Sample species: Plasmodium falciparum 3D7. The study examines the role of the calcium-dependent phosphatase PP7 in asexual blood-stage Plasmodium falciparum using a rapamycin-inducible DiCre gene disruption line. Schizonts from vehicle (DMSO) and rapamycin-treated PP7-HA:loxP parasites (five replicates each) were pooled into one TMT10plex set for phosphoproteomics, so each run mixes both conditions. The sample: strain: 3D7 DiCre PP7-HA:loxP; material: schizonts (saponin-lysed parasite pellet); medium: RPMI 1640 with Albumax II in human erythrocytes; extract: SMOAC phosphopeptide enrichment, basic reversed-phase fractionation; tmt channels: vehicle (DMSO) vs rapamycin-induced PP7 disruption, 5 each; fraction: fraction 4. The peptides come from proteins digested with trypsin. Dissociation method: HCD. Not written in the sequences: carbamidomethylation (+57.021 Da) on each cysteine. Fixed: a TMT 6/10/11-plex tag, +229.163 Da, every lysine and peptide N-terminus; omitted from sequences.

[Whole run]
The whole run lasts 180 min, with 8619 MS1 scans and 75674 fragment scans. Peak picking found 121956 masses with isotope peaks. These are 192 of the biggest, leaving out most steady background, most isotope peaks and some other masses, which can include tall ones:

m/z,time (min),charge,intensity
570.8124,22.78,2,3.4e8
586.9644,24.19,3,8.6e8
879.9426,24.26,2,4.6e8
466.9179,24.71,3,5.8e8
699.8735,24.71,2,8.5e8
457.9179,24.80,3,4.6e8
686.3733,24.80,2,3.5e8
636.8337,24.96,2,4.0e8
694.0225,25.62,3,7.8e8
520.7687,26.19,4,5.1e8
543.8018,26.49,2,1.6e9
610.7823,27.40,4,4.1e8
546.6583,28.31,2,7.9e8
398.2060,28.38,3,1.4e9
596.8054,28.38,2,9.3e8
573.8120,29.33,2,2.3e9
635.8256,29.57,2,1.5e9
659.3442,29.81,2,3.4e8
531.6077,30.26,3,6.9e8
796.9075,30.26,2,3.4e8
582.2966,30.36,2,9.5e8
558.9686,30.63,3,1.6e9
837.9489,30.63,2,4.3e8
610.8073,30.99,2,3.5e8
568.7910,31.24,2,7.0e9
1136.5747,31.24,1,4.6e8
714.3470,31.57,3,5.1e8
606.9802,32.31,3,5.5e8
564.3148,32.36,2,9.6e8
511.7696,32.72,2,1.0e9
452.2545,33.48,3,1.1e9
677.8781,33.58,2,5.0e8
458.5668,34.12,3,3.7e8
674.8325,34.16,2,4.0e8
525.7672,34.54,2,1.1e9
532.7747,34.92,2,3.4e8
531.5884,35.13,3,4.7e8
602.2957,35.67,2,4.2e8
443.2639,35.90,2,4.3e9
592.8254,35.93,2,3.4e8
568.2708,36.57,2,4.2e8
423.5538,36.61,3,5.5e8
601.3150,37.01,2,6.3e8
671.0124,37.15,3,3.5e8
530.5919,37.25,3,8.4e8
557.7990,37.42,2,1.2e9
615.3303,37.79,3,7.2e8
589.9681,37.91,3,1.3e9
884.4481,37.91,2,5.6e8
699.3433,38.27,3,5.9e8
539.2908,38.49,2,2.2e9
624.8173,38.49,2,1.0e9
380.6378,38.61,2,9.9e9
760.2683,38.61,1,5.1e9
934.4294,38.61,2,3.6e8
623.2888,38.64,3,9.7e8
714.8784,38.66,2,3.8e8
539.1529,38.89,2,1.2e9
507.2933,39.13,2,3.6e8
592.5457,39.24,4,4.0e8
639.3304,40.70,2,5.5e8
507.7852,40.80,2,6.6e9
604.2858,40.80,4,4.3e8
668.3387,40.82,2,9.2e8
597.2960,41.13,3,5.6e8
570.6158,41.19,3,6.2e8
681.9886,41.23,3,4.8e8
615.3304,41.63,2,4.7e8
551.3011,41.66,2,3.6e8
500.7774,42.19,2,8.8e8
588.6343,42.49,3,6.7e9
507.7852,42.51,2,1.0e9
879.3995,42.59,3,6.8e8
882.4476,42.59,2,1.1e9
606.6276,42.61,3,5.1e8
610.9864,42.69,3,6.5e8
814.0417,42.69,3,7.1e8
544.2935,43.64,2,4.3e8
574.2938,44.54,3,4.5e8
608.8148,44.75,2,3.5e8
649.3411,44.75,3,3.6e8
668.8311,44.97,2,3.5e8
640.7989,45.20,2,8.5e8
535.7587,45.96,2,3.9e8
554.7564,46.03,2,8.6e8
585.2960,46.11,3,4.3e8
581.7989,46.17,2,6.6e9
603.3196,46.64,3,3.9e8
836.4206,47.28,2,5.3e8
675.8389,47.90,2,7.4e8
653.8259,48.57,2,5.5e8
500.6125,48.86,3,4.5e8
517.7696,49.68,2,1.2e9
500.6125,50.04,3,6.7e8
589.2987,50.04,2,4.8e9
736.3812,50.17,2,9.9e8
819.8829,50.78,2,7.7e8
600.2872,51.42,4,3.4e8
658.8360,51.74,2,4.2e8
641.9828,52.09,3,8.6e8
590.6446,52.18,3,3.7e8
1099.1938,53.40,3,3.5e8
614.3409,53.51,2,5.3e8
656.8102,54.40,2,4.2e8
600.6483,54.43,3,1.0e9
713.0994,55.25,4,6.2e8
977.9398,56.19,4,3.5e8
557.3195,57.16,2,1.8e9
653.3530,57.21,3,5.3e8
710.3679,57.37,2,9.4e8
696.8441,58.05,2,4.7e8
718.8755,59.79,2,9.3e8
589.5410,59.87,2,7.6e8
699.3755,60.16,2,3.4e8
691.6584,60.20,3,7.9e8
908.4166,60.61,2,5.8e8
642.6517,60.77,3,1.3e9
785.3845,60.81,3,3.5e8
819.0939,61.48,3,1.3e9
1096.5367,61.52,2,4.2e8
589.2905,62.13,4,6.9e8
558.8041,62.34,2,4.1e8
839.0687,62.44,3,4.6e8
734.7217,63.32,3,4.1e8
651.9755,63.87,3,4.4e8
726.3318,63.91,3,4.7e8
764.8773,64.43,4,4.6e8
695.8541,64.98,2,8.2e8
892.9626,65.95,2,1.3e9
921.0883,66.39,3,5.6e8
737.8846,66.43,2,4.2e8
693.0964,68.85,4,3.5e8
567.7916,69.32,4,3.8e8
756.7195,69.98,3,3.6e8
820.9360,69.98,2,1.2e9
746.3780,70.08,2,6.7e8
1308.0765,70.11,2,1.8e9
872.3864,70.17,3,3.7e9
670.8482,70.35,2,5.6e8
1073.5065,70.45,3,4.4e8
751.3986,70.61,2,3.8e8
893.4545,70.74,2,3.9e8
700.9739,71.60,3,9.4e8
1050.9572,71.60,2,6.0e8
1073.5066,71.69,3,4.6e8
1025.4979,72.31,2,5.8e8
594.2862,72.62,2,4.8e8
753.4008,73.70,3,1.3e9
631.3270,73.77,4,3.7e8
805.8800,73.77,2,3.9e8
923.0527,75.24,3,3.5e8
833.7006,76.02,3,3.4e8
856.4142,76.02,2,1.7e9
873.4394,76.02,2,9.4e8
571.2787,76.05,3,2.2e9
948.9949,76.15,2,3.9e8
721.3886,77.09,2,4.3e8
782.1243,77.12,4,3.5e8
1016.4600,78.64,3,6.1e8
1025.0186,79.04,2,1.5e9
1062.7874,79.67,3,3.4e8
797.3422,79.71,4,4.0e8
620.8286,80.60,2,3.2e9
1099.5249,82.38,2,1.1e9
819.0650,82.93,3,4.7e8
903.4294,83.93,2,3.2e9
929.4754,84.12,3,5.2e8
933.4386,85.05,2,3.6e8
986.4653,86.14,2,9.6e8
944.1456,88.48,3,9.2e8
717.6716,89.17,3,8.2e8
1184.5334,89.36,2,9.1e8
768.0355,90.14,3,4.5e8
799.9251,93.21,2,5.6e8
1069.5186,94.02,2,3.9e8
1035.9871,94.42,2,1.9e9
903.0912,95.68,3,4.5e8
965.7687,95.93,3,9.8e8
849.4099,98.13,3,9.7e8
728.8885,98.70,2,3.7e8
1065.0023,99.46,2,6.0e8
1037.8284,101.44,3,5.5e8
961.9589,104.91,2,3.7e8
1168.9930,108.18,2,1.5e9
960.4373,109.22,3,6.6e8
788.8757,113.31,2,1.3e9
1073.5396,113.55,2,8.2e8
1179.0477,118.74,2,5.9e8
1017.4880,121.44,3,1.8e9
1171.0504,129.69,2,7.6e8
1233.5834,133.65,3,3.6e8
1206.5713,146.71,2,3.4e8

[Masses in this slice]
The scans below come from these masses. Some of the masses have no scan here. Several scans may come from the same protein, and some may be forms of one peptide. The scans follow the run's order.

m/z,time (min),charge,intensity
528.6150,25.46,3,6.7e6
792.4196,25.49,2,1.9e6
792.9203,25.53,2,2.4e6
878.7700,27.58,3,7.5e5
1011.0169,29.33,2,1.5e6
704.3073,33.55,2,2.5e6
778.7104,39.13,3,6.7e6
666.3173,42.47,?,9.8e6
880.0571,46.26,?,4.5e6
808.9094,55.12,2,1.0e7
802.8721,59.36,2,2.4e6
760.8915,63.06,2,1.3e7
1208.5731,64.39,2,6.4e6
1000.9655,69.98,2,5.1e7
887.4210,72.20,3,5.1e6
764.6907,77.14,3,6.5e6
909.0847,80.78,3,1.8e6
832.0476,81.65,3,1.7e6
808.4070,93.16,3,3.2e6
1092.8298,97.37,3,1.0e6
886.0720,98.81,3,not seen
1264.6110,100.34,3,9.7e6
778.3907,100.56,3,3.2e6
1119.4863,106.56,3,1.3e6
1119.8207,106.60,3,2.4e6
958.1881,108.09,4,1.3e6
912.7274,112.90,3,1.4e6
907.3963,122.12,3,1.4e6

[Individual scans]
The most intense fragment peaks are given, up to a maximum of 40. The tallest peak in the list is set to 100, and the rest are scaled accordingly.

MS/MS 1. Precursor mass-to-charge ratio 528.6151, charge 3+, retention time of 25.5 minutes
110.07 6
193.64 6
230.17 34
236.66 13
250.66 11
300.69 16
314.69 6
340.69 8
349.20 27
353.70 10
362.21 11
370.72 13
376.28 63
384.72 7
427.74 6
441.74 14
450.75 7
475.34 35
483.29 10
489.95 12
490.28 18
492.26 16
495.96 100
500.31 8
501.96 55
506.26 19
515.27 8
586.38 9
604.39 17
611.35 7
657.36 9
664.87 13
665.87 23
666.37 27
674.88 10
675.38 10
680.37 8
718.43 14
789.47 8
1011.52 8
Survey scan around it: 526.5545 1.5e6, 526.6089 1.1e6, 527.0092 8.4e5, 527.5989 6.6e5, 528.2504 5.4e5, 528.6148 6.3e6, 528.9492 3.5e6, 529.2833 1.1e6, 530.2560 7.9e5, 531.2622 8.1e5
Proposed sequence: RNQS[+79.9663]ANEVK - high
Marked peaks: {"b1^2+": 193.64, "tag ion": 230.17, "b2^2+": 250.66, "b3^2+": 314.69, "b4-H3PO4^2+": 349.20, "y1": 376.28, "b5-H3PO4^2+": 384.72, "b6-H3PO4^2+": 441.74, "y2": 475.34, "b2-NH3": 483.29, "precursor-H3PO4^3+": 495.96, "b2": 500.31, "b7-H3PO4^2+": 506.26, "y3-H2O": 586.38, "y3": 604.39, "b3-NH3": 611.35, "y4": 718.43, "y5": 789.47, "b7-H3PO4": 1011.52}

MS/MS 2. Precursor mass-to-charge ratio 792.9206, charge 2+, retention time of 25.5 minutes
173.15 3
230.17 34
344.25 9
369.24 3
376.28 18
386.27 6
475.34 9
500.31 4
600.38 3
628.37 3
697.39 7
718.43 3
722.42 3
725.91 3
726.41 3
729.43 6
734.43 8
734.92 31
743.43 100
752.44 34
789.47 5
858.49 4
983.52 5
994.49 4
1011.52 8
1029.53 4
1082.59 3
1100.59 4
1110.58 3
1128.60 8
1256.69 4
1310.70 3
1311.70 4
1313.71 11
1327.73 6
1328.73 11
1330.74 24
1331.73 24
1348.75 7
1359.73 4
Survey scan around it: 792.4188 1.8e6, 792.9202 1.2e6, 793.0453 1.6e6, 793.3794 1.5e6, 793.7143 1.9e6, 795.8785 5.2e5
Proposed sequence: RNQS[+79.9663]ANEVK at M+1 - high
Marked peaks: {"tag ion": 230.17, "y1": 376.28, "b1": 386.27, "y2": 475.34, "b2": 500.31, "a3": 600.38, "b3": 628.37, "b4-H3PO4": 697.39, "y4": 718.43, "precursor-H3PO4^2+": 743.43, "y5": 789.47, "y6-H3PO4": 858.49, "b7-H3PO4": 1011.52, "y8-H3PO4": 1100.59, "b8-H3PO4": 1110.58}

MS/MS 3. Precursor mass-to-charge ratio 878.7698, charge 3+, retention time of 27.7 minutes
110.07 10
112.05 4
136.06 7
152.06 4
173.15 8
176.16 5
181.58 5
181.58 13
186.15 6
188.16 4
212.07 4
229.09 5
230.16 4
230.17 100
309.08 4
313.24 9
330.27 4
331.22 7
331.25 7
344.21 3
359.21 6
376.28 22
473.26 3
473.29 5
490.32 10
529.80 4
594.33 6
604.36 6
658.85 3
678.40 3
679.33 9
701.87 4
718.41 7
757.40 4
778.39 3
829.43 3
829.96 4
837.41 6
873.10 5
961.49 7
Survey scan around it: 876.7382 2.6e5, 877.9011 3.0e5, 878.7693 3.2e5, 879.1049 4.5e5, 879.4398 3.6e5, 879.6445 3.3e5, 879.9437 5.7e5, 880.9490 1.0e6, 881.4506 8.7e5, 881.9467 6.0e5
Proposed sequence: ENNNKEENQDNENNNK - high
Marked peaks: {"tag ion": 230.17, "a1": 331.22, "b1": 359.21, "y1": 376.28, "b2": 473.26, "y2-NH3": 473.29, "y2": 490.32, "b5^2+": 529.80, "b6^2+": 594.33, "y3": 604.36, "b7^2+": 658.85, "y4": 718.41, "y5-H2O": 829.43, "b10^2+": 837.41, "precursor-NH3^3+": 873.10, "y6": 961.49}

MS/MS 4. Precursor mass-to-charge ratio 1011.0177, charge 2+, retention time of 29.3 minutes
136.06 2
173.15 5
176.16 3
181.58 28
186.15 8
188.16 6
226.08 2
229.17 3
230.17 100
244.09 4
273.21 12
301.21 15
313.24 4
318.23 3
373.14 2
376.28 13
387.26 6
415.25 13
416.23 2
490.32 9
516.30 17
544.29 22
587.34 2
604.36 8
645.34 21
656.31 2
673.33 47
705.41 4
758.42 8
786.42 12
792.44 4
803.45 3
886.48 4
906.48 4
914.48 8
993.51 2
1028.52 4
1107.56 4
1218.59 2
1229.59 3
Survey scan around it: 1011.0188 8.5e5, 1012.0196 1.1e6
Proposed sequence: ANEEIQNSNSTNNK - high
Marked peaks: {"int. NE-H2O": 226.08, "tag ion": 230.17, "int. NE": 244.09, "a1": 273.21, "b1": 301.21, "int. NEE": 373.14, "y1": 376.28, "a2": 387.26, "b2": 415.25, "y2": 490.32, "a3": 516.30, "b3": 544.29, "y3-NH3": 587.34, "y3": 604.36, "a4": 645.34, "b4-NH3": 656.31, "b4": 673.33, "y4": 705.41, "a5": 758.42, "b5": 786.42, "y5": 792.44, "a6": 886.48, "y6": 906.48, "b6": 914.48, "y7": 993.51, "b7": 1028.52, "y8": 1107.56, "y9-NH3": 1218.59, "b9": 1229.59}

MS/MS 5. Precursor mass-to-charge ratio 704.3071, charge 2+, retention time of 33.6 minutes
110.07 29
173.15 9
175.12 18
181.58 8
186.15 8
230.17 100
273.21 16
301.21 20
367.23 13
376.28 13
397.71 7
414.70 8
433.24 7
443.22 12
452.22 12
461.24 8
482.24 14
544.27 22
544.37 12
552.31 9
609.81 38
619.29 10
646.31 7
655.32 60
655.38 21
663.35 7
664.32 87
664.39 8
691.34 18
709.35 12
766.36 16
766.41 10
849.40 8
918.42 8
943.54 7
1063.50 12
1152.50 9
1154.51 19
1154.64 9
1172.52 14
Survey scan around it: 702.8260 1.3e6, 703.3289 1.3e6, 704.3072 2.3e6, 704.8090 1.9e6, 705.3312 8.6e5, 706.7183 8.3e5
Proposed sequence: ACT[+79.9663]FHGYSR - high
Marked peaks: {"immonium H": 110.07, "y1": 175.12, "tag ion": 230.17, "a1": 273.21, "b1": 301.21, "b5-H3PO4^2+": 414.70, "a2": 433.24, "b6-H3PO4^2+": 443.22, "b2": 461.24, "y4": 482.24, "b3-H3PO4": 544.27, "y5": 619.29, "precursor-H3PO4^2+": 655.32, "b4-H3PO4": 691.34, "y6": 766.36, "y7-H3PO4": 849.40}

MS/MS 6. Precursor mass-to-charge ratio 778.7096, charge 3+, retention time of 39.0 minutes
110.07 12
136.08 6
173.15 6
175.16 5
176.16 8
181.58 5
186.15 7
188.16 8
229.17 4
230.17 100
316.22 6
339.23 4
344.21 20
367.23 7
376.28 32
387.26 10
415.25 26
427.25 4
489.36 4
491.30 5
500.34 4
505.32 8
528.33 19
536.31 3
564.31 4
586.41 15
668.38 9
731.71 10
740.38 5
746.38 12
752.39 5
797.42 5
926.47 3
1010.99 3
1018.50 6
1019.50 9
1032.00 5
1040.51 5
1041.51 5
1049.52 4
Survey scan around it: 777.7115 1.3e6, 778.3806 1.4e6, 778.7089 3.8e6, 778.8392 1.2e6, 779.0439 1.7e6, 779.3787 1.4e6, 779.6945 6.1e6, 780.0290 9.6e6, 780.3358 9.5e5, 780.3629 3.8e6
Proposed sequence: NAITS[+79.9663]NNRNNEEYEK - medium or NAIT[+79.9663]SNNRNNEEYEK - very low
Marked peaks for the leading candidate: {"immonium Y": 136.08, "tag ion": 230.17, "a1": 316.22, "b1": 344.21, "y1": 376.28, "a2": 387.26, "b2": 415.25, "a3": 500.34, "y2": 505.32, "b3": 528.33, "y3": 668.38, "y4": 797.42, "y5": 926.47, "y6": 1040.51, "y6 M+1": 1041.51}

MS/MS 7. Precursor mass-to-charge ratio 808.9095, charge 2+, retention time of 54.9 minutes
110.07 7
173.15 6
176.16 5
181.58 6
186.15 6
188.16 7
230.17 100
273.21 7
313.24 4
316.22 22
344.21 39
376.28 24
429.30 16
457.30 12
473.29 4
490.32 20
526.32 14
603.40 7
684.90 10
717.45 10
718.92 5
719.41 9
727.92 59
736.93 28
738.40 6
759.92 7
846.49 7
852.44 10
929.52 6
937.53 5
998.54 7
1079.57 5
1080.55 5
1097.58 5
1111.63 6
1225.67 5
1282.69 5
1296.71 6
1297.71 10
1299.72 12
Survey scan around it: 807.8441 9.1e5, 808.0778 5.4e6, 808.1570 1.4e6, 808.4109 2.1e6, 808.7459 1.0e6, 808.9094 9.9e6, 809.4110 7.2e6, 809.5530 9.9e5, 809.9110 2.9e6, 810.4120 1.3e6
Proposed sequence: NIS[+79.9663]M[+15.9949]ENINK - high
Marked peaks: {"tag ion": 230.17, "a1": 316.22, "b1": 344.21, "y1": 376.28, "a2": 429.30, "b2": 457.30, "y2-NH3": 473.29, "y2": 490.32, "b3-H3PO4": 526.32, "y3": 603.40, "y4": 717.45, "precursor-H3PO4^2+": 759.92, "y5": 846.49, "y6-CH4SO": 929.52}

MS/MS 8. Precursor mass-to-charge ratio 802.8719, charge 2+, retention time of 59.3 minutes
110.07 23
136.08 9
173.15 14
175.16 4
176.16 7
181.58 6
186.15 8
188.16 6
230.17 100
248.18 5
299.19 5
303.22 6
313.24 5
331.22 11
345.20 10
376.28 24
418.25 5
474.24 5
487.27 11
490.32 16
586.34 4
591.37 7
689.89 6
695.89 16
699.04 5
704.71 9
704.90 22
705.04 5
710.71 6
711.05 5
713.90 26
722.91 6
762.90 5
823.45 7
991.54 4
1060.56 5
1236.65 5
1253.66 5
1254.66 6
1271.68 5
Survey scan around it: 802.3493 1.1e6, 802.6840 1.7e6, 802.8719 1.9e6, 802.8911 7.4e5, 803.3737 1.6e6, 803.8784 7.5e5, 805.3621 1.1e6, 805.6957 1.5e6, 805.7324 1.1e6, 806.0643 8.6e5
Proposed sequence: TSS[+79.9663]VS[+79.9663]YTNK - fairly high or TSS[+79.9663]VSY[+79.9663]TNK - very low
Marked peaks for the leading candidate: {"immonium Y": 136.08, "tag ion": 230.17, "a1": 303.22, "b1": 331.22, "y1": 376.28, "b2": 418.25, "b3-H3PO4": 487.27, "y2": 490.32, "b4-H3PO4": 586.34, "y3": 591.37, "y5-H3PO4": 823.45}

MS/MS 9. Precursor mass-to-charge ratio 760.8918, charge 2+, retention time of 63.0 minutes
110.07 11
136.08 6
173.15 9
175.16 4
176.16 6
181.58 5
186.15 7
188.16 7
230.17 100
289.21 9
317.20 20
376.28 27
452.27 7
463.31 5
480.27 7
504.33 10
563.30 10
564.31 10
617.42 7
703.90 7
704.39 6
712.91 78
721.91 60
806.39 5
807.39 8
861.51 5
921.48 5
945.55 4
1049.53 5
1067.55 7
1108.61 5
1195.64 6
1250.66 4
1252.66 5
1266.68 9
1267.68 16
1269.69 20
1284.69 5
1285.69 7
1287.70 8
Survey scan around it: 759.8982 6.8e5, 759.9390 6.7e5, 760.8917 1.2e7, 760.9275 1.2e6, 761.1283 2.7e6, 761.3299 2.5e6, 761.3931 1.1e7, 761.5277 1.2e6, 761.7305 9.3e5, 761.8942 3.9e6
Proposed sequence: SYT[+79.9663]NELQK - high
Marked peaks: {"immonium Y": 136.08, "tag ion": 230.17, "a1": 289.21, "b1": 317.20, "y1": 376.28, "a2": 452.27, "b2": 480.27, "y2": 504.33, "b3-H3PO4": 563.30, "y3": 617.42, "b5-H3PO4": 806.39}

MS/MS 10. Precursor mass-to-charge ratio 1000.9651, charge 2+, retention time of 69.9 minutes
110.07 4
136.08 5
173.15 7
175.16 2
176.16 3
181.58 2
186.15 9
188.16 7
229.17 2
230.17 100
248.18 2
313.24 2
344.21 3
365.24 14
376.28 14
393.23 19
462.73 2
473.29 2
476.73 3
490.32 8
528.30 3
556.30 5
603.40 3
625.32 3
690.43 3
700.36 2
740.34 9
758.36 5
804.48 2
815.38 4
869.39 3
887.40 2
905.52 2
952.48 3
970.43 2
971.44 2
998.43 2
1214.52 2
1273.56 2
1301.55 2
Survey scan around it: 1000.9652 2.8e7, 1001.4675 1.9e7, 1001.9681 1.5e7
Proposed sequence: YYS[+79.9663]DEETNSLNK - medium or YYSDEET[+79.9663]NSLNK - very low
Marked peaks for the leading candidate: {"immonium Y": 136.08, "tag ion": 230.17, "a1": 365.24, "y1": 376.28, "b1": 393.23, "y2-NH3": 473.29, "y2": 490.32, "a2": 528.30, "b2": 556.30, "y3": 603.40, "b3-H3PO4": 625.32, "y4": 690.43, "b4-H3PO4": 740.34, "y5": 804.48, "b5-H3PO4": 869.39, "y6": 905.52, "b6-H3PO4": 998.43}

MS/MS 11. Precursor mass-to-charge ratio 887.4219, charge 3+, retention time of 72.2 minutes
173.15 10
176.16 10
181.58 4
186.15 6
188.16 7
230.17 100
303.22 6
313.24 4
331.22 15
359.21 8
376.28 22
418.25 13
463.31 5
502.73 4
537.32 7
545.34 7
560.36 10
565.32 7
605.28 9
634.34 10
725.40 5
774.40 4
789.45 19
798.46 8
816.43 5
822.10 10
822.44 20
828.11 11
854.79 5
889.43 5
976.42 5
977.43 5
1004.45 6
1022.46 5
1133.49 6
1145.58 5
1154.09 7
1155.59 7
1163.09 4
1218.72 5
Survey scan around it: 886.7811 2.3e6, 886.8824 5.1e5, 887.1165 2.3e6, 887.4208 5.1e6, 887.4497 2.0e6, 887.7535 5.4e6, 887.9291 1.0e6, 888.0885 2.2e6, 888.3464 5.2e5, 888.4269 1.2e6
Proposed sequence: TSFS[+79.9663]GT[+79.9663]DDEIENNQKK - fairly high
Marked peaks: {"tag ion": 230.17, "a1": 303.22, "b1": 331.22, "y1": 376.28, "b2": 418.25, "a3": 537.32, "y5^2+": 545.34, "b3": 565.32, "b4-H3PO4": 634.34, "y6": 1218.72}

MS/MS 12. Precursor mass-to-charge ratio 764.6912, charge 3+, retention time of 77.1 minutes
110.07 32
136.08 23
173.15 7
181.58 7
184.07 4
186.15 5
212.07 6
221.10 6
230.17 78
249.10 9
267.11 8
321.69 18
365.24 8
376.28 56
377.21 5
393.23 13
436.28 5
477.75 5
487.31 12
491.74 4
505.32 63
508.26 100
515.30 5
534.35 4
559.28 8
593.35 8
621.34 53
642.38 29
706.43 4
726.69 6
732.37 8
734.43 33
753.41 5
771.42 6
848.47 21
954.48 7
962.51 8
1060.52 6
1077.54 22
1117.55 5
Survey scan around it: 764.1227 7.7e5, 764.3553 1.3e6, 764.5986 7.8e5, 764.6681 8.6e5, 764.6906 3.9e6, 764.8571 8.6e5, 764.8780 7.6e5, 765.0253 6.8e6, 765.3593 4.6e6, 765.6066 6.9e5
Proposed sequence: YDILNNDYS[+79.9663]NEHEK - high
Marked peaks: {"immonium H": 110.07, "immonium Y": 136.08, "tag ion": 230.17, "int. EH-H2O": 249.10, "int. EH": 267.11, "y3^2+": 321.69, "a1": 365.24, "y1": 376.28, "y4-H2O^2+": 377.21, "b1": 393.23, "y6-H3PO4^2+": 477.75, "y2-H2O": 487.31, "y2": 505.32, "b2": 508.26, "y7-H3PO4^2+": 559.28, "a3": 593.35, "b3": 621.34, "y3": 642.38, "a4": 706.43, "b4": 734.43, "y4-H2O": 753.41, "y4": 771.42, "b5": 848.47, "y6-H3PO4": 954.48, "b6": 962.51, "b7-NH3": 1060.52, "b7": 1077.54, "y7-H3PO4": 1117.55}

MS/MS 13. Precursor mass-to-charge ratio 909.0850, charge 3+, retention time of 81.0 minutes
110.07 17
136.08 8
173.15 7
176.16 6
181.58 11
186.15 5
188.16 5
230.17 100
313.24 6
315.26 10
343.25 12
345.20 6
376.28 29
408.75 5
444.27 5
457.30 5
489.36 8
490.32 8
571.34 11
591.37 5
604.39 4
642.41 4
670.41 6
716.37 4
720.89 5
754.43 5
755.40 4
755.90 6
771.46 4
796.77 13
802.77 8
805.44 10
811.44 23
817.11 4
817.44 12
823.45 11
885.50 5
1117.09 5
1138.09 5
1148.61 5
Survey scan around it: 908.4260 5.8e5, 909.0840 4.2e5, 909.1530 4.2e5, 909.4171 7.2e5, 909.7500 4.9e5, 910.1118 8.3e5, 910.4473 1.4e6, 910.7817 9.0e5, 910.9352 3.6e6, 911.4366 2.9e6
Proposed sequence: LNNVTNTQRTS[+79.9663]S[+79.9663]VS[+79.9663]YTNK - low or LNNVTNTQRT[+79.9663]SS[+79.9663]VS[+79.9663]YTNK - very low or LNNVTNT[+79.9663]QRTSS[+79.9663]VS[+79.9663]YTNK - very low
Marked peaks for the leading candidate: {"immonium Y": 136.08, "tag ion": 230.17, "a1": 315.26, "b1": 343.25, "y1": 376.28, "b2": 457.30, "y2": 490.32, "b3": 571.34, "y3": 591.37, "a4": 642.41, "b4": 670.41, "b11-H3PO4^2+": 720.89, "y4": 754.43, "b5": 771.46, "y5-H3PO4": 823.45, "b6": 885.50}

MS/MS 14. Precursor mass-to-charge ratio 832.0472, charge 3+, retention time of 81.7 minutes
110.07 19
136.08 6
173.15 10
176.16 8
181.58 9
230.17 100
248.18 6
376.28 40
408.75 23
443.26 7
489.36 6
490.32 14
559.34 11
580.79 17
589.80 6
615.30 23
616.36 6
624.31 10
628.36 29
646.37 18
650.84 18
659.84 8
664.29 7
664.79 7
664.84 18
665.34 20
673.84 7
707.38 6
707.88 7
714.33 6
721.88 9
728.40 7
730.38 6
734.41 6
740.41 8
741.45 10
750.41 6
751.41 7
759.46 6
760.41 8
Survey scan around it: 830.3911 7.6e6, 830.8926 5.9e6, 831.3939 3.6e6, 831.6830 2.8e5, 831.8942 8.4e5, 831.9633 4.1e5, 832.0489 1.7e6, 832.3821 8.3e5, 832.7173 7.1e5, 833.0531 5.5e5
Proposed sequence: KNDS[+79.9663]CDS[+79.9663]VIISS[+79.9663]NK - medium or KNDS[+79.9663]CDS[+79.9663]VIIS[+79.9663]SNK - very low or KNDS[+79.9663]CDSVIIS[+79.9663]S[+79.9663]NK - very low
Marked peaks for the leading candidate: {"tag ion": 230.17, "y1": 376.28, "b3^2+": 408.75, "b4-H3PO4^2+": 443.26, "y2": 490.32, "y3-H3PO4": 559.34, "b6-H3PO4^2+": 580.79, "y4-H3PO4": 646.37, "b7-H3PO4^2+": 664.29, "b7-H3PO4^2+ M+1": 664.79, "y5-H3PO4": 759.46}

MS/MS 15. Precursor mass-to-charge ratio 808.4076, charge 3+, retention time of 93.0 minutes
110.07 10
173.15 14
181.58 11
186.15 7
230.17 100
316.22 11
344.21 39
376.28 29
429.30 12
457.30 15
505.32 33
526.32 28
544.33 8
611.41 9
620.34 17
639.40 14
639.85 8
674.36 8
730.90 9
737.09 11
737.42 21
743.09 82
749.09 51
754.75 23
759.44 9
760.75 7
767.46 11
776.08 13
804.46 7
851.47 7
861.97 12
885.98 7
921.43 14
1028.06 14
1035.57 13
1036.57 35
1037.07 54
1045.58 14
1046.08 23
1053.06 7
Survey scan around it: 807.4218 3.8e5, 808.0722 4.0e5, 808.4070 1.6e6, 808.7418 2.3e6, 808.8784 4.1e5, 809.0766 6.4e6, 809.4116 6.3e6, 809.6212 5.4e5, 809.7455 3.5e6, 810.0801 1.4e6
Proposed sequence: NLS[+79.9663]IQLS[+79.9663]KGEDDEK - high
Marked peaks: {"tag ion": 230.17, "a1": 316.22, "b1": 344.21, "y1": 376.28, "a2": 429.30, "b2": 457.30, "y2": 505.32, "b3-H3PO4": 526.32, "int. KGE": 544.33, "y3": 620.34, "b4-H3PO4": 639.40, "y7^2+": 639.85, "y8-H3PO4^2+": 674.36, "y9-H3PO4^2+": 730.90, "b5-H3PO4": 767.46, "y11-H3PO4^2+": 851.47, "y6": 921.43}

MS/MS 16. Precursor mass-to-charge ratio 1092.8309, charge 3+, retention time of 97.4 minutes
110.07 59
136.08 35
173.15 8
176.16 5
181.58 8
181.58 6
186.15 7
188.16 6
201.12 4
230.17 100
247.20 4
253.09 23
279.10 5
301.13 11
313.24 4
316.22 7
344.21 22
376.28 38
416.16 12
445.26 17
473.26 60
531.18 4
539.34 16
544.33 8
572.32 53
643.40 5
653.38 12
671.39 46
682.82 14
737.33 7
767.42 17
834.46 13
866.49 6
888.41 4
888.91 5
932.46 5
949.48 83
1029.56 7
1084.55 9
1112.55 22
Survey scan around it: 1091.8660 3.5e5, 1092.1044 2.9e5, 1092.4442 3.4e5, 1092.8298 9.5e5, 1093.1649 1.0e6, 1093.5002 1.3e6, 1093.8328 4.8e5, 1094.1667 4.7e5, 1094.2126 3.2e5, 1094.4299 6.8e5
Proposed sequence: NEVVYDYHDIS[+79.9663]NDATSDYVNNYK - medium or NEVVYDYHDISNDATS[+79.9663]DYVNNYK - very low or NEVVYDYHDISNDAT[+79.9663]SDYVNNYK - very low
Marked peaks for the leading candidate: {"immonium H": 110.07, "immonium Y": 136.08, "tag ion": 230.17, "int. HD": 253.09, "int. YD": 279.10, "int. YH": 301.13, "a1": 316.22, "b1": 344.21, "y1": 376.28, "int. DYH": 416.16, "a2": 445.26, "b2": 473.26, "int. DYHD": 531.18, "y2": 539.34, "a3": 544.33, "b3": 572.32, "a4": 643.40, "y3": 653.38, "b4": 671.39, "b9^2+": 682.82, "y4": 767.42, "b5": 834.46, "y5": 866.49, "b13-H3PO4^2+": 888.41, "b13-H3PO4^2+ M+1": 888.91, "b6-NH3": 932.46, "b6": 949.48, "y6": 1029.56, "a7": 1084.55, "b7": 1112.55}

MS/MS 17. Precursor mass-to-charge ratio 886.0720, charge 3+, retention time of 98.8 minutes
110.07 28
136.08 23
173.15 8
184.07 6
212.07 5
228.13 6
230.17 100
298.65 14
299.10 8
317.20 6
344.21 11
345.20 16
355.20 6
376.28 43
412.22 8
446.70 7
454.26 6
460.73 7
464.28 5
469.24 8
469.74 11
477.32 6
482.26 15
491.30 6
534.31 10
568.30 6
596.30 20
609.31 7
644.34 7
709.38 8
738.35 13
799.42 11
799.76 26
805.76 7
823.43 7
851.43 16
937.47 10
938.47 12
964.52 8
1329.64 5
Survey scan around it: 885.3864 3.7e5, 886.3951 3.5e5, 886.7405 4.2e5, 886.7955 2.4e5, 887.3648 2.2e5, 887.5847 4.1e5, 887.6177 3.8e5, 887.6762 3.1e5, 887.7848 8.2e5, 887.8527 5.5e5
Proposed sequence: SYEELIYSDM[+15.9949]S[+79.9663]S[+79.9663]NRVTK - low or SYEELIYS[+79.9663]DM[+15.9949]SS[+79.9663]NRVTK - very low or SYEELIYS[+79.9663]DM[+15.9949]S[+79.9663]SNRVTK - very low or SYEELIY[+79.9663]SDM[+15.9949]SS[+79.9663]NRVTK - very low
Marked peaks for the leading candidate: {"immonium Y": 136.08, "tag ion": 230.17, "b1": 317.20, "y1": 376.28, "y2": 477.32, "b3": 609.31, "b4": 738.35, "b5": 851.43, "b6": 964.52, "b9": 1329.64}

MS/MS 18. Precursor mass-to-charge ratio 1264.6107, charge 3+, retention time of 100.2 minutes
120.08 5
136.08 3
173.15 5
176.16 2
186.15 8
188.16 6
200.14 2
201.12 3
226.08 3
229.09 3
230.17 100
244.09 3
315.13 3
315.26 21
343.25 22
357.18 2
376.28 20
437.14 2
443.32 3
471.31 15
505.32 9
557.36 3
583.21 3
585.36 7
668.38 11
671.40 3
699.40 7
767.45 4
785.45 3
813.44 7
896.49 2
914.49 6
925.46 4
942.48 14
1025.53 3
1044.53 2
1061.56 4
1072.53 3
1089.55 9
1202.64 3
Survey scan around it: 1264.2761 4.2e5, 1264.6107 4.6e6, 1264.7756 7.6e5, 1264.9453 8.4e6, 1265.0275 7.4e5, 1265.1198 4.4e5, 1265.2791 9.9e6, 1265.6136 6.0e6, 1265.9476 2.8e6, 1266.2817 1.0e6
Proposed sequence: IQNNNEFIS[+79.9663]EQADIENIRNSQEEVYEK - low or IQNNNEFISEQADIENIRNS[+79.9663]QEEVYEK - low
Marked peaks for the leading candidate: {"immonium F": 120.08, "immonium Y": 136.08, "int. NE-H2O": 226.08, "int. NN": 229.09, "tag ion": 230.17, "int. NE": 244.09, "int. QAD": 315.13, "a1": 315.26, "b1": 343.25, "int. IEN": 357.18, "y1": 376.28, "a2": 443.32, "b2": 471.31, "y2": 505.32, "a3": 557.36, "b3": 585.36, "y3": 668.38, "a4": 671.40, "b4": 699.40, "y4": 767.45, "a5": 785.45, "b5": 813.44, "y5": 896.49, "a6": 914.49, "b6-NH3": 925.46, "b6": 942.48, "y6": 1025.53, "a7": 1061.56, "b7-NH3": 1072.53, "b7": 1089.55, "b8": 1202.64}

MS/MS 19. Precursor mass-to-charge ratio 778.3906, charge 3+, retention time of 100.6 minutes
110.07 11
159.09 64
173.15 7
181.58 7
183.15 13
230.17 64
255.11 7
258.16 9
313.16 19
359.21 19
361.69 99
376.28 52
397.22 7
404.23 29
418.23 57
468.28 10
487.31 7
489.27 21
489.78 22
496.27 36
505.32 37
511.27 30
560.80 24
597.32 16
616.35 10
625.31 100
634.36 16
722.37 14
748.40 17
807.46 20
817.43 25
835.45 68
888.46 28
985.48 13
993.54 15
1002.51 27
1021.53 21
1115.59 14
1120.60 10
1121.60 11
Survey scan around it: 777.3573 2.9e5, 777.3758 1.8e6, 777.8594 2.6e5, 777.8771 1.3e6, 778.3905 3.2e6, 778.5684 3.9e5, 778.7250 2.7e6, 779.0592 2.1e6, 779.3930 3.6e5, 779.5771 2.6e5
Proposed sequence: EHEPLWVINAS[+79.9663]NEEK - high
Marked peaks: {"immonium H": 110.07, "immonium W": 159.09, "tag ion": 230.17, "b3^2+": 313.16, "b1": 359.21, "b4^2+": 361.69, "y1": 376.28, "int. PLW": 397.22, "b5^2+": 418.23, "a2": 468.28, "y2-H2O": 487.31, "b2": 496.27, "y2": 505.32, "b6^2+": 511.27, "b7^2+": 560.80, "a3": 597.32, "y3-H2O": 616.35, "b3": 625.31, "y3": 634.36, "b4": 722.37, "y4": 748.40, "a5": 807.46, "b5": 835.45, "y6-H3PO4": 888.46, "a6": 993.54, "y7-H3PO4": 1002.51, "b6": 1021.53, "y8-H3PO4": 1115.59, "b7": 1120.60, "b7 M+1": 1121.60}

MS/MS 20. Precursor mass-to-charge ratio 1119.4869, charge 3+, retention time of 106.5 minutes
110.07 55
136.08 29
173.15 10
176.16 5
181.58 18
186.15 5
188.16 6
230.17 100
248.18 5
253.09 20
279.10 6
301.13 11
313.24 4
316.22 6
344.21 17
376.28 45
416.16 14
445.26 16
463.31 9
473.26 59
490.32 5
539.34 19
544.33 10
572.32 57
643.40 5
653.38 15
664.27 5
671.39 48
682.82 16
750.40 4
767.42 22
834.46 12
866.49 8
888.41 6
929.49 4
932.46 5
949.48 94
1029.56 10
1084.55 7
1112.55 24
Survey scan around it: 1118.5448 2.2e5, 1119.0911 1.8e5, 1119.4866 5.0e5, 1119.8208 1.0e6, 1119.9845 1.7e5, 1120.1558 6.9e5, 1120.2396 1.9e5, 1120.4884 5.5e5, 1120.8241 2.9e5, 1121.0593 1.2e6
Proposed sequence: NEVVYDYHDIS[+79.9663]NDATS[+79.9663]DYVNNYK - low or NEVVYDYHDIS[+79.9663]NDAT[+79.9663]SDYVNNYK - very low
Marked peaks for the leading candidate: {"immonium H": 110.07, "immonium Y": 136.08, "tag ion": 230.17, "int. HD": 253.09, "int. YD": 279.10, "int. YH": 301.13, "a1": 316.22, "b1": 344.21, "y1": 376.28, "int. DYH": 416.16, "a2": 445.26, "b2": 473.26, "y2": 539.34, "a3": 544.33, "b3": 572.32, "a4": 643.40, "y3": 653.38, "b4": 671.39, "b9^2+": 682.82, "y4-NH3": 750.40, "y4": 767.42, "b5": 834.46, "y5": 866.49, "b13-H3PO4^2+": 888.41, "b6-NH3": 932.46, "b6": 949.48, "y6": 1029.56, "a7": 1084.55, "b7": 1112.55}

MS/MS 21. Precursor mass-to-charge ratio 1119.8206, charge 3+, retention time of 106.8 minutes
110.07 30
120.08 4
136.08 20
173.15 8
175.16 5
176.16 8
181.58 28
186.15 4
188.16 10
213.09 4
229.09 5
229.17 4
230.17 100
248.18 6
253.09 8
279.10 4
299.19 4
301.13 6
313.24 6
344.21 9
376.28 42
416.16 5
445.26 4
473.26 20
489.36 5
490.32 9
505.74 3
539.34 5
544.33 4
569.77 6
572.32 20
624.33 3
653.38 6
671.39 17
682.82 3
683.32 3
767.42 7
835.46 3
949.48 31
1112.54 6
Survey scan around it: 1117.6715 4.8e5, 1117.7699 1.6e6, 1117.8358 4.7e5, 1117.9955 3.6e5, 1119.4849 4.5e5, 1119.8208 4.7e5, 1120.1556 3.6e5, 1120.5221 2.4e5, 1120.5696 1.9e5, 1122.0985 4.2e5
Proposed sequence: NEVVYDYHDISNDATS[+79.9663]DY[+79.9663]VNNYK at M+1 - very low or NEVVYDYHDIS[+79.9663]NDATS[+79.9663]DYVNNYK at M+1 - very low or NEVVYDYHDISNDAT[+79.9663]S[+79.9663]DYVNNYK at M+1 - very low or NEVVYDYHDIS[+79.9663]NDATSDY[+79.9663]VNNYK at M+1 - very low
Marked peaks for the leading candidate: {"immonium H": 110.07, "immonium Y": 136.08, "int. NN": 229.09, "tag ion": 230.17, "int. HD": 253.09, "int. YD": 279.10, "int. YH": 301.13, "b1": 344.21, "y1": 376.28, "int. DYH": 416.16, "a2": 445.26, "b2": 473.26, "y2": 539.34, "a3": 544.33, "b3": 572.32, "y3": 653.38, "b4": 671.39, "b9^2+": 682.82, "b9^2+ M+1": 683.32, "y4": 767.42, "b6": 949.48, "b7": 1112.54}

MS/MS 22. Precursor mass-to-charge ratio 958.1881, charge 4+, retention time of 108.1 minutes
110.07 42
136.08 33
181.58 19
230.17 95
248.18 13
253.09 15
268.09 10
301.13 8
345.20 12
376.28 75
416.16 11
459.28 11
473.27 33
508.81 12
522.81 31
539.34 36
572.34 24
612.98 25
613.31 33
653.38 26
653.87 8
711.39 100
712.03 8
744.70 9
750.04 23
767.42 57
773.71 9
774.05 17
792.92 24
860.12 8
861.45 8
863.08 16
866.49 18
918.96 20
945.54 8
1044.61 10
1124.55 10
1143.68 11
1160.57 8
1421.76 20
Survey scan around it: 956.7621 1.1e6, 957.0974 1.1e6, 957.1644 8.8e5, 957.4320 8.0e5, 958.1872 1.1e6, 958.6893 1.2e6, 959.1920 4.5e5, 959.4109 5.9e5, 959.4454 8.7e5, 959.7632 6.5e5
Proposed sequence: DKNEVVYDYHDIS[+79.9663]NDATS[+79.9663]DYVNNYK at M+1 - low or DKNEVVYDYHDIS[+79.9663]NDAT[+79.9663]SDYVNNYK at M+1 - very low or DKNEVVYDYHDIS[+79.9663]NDATSDY[+79.9663]VNNYK at M+1 - very low or DKNEVVYDYHDISNDAT[+79.9663]S[+79.9663]DYVNNYK at M+1 - very low
Marked peaks for the leading candidate: {"immonium H": 110.07, "immonium Y": 136.08, "tag ion": 230.17, "int. HD": 253.09, "int. YH": 301.13, "b1": 345.20, "y1": 376.28, "int. DYH": 416.16, "b4^2+": 473.27, "b5^2+": 522.81, "y2": 539.34, "b6^2+": 572.34, "b11^3+": 612.98, "b11^3+ M+1": 613.31, "y3": 653.38, "b7^2+": 653.87, "b8^2+": 711.39, "y4": 767.42, "b9^2+": 792.92, "b10^2+": 861.45, "y5": 866.49, "b11^2+": 918.96, "b4": 945.54, "b5": 1044.61, "b15-H3PO4^2+": 1124.55, "b6": 1143.68, "b8": 1421.76}

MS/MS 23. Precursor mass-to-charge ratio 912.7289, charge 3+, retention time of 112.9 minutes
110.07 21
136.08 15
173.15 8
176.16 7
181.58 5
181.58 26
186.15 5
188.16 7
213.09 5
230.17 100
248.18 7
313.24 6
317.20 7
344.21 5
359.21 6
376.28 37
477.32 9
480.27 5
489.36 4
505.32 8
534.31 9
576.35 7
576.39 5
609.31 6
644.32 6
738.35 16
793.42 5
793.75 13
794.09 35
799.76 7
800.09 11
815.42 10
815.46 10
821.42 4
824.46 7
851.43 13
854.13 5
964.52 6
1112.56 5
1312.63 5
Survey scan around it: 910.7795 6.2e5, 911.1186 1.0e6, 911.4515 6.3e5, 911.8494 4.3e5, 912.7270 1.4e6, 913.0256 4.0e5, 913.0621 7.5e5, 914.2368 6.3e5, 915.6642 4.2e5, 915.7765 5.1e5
Proposed sequence: SYEELIYS[+79.9663]DM[+15.9949]S[+79.9663]S[+79.9663]NRVTK - very low or SYEELIY[+79.9663]S[+79.9663]DM[+15.9949]SS[+79.9663]NRVTK - very low or SYEELIY[+79.9663]S[+79.9663]DM[+15.9949]S[+79.9663]SNRVTK - very low or SYEELIY[+79.9663]SDM[+15.9949]S[+79.9663]S[+79.9663]NRVTK - very low
Marked peaks for the leading candidate: {"immonium Y": 136.08, "tag ion": 230.17, "b1": 317.20, "y1": 376.28, "y2": 477.32, "b2": 480.27, "y3": 576.39, "b3": 609.31, "b4": 738.35, "b5": 851.43, "b6": 964.52}

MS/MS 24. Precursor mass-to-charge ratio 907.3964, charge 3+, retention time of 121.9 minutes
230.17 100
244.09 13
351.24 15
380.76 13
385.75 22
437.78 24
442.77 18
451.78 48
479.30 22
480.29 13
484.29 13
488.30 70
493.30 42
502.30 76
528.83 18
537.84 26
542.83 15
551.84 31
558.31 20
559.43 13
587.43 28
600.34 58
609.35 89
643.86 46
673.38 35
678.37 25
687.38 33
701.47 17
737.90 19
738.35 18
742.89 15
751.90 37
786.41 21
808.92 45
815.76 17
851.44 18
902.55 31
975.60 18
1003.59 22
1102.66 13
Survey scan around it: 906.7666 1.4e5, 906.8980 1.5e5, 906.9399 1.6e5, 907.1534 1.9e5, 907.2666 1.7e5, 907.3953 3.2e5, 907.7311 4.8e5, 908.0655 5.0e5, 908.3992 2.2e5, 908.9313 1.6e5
Proposed sequence: no peptide assigned

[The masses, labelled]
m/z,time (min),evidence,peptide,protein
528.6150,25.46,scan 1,RNQS[+79.9663]ANEVK,Uncharacterized protein (Q8II21)
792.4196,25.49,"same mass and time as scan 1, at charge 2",RNQS[+79.9663]ANEVK,Uncharacterized protein (Q8II21)
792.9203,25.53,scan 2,RNQS[+79.9663]ANEVK at M+1,Uncharacterized protein (Q8II21)
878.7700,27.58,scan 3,ENNNKEENQDNENNNK,Uncharacterized protein (Q8II21)
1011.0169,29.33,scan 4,ANEEIQNSNSTNNK,Uncharacterized protein (Q8II21)
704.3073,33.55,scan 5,ACT[+79.9663]FHGYSR,Uncharacterized protein (Q8II21)
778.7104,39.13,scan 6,NAITS[+79.9663]NNRNNEEYEK (site uncertain),Uncharacterized protein (Q8II21)
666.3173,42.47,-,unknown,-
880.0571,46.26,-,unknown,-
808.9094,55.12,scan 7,NIS[+79.9663]M[+15.9949]ENINK,Uncharacterized protein (Q8II21)
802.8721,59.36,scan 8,TSS[+79.9663]VS[+79.9663]YTNK (site uncertain),Uncharacterized protein (Q8II21)
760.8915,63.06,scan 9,SYT[+79.9663]NELQK,Uncharacterized protein (Q8II21)
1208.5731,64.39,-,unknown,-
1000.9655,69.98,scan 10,YYS[+79.9663]DEETNSLNK (site uncertain),Uncharacterized protein (Q8II21)
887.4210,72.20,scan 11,TSFS[+79.9663]GT[+79.9663]DDEIENNQKK,Uncharacterized protein (Q8II21)
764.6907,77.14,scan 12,YDILNNDYS[+79.9663]NEHEK,Uncharacterized protein (Q8II21)
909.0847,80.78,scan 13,LNNVTNTQRTS[+79.9663]S[+79.9663]VS[+79.9663]YTNK (site uncertain),Uncharacterized protein (Q8II21)
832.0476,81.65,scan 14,KNDS[+79.9663]CDS[+79.9663]VIISS[+79.9663]NK (site uncertain),Uncharacterized protein (Q8II21)
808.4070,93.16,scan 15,NLS[+79.9663]IQLS[+79.9663]KGEDDEK,Uncharacterized protein (Q8II21)
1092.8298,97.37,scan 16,NEVVYDYHDIS[+79.9663]NDATSDYVNNYK (site uncertain),Uncharacterized protein (Q8II21)
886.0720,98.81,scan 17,SYEELIYSDM[+15.9949]S[+79.9663]S[+79.9663]NRVTK (uncertain),"Uncharacterized protein (Q8II21), if the peptide is right"
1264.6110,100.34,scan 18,IQNNNEFIS[+79.9663]EQADIENIRNSQEEVYEK (site uncertain),Uncharacterized protein (Q8II21)
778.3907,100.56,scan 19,EHEPLWVINAS[+79.9663]NEEK,Uncharacterized protein (Q8II21)
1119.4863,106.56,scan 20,NEVVYDYHDIS[+79.9663]NDATS[+79.9663]DYVNNYK (site uncertain),Uncharacterized protein (Q8II21)
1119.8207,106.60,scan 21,NEVVYDYHDISNDATS[+79.9663]DY[+79.9663]VNNYK at M+1 (only a guess),"Uncharacterized protein (Q8II21), if the peptide is right"
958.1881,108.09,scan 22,DKNEVVYDYHDIS[+79.9663]NDATS[+79.9663]DYVNNYK at M+1 (site uncertain),Uncharacterized protein (Q8II21)
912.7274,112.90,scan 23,SYEELIYS[+79.9663]DM[+15.9949]S[+79.9663]S[+79.9663]NRVTK (site uncertain),Uncharacterized protein (Q8II21)
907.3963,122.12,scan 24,unknown,-

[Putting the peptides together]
- Scans 1, 2, 3, 4, 5, 6, 7, 8, 9, 10, 11, 12, 13, 14, 15, 16, 18, 19, 20, 22 and 23: 19 peptides of Uncharacterized protein (PF3D7_1134300, Q8II21). These scans cover residues 18-45, 80-104, 149-164, 500-513, 525-533, 608-621, 630-637, 733-747, 792-809, 914-922, 1309-1350, 1352-1368, 1811-1819, 1889-1900 and 1995-2010 of its 2227 residues. Scans 17 and 21 may belong here too.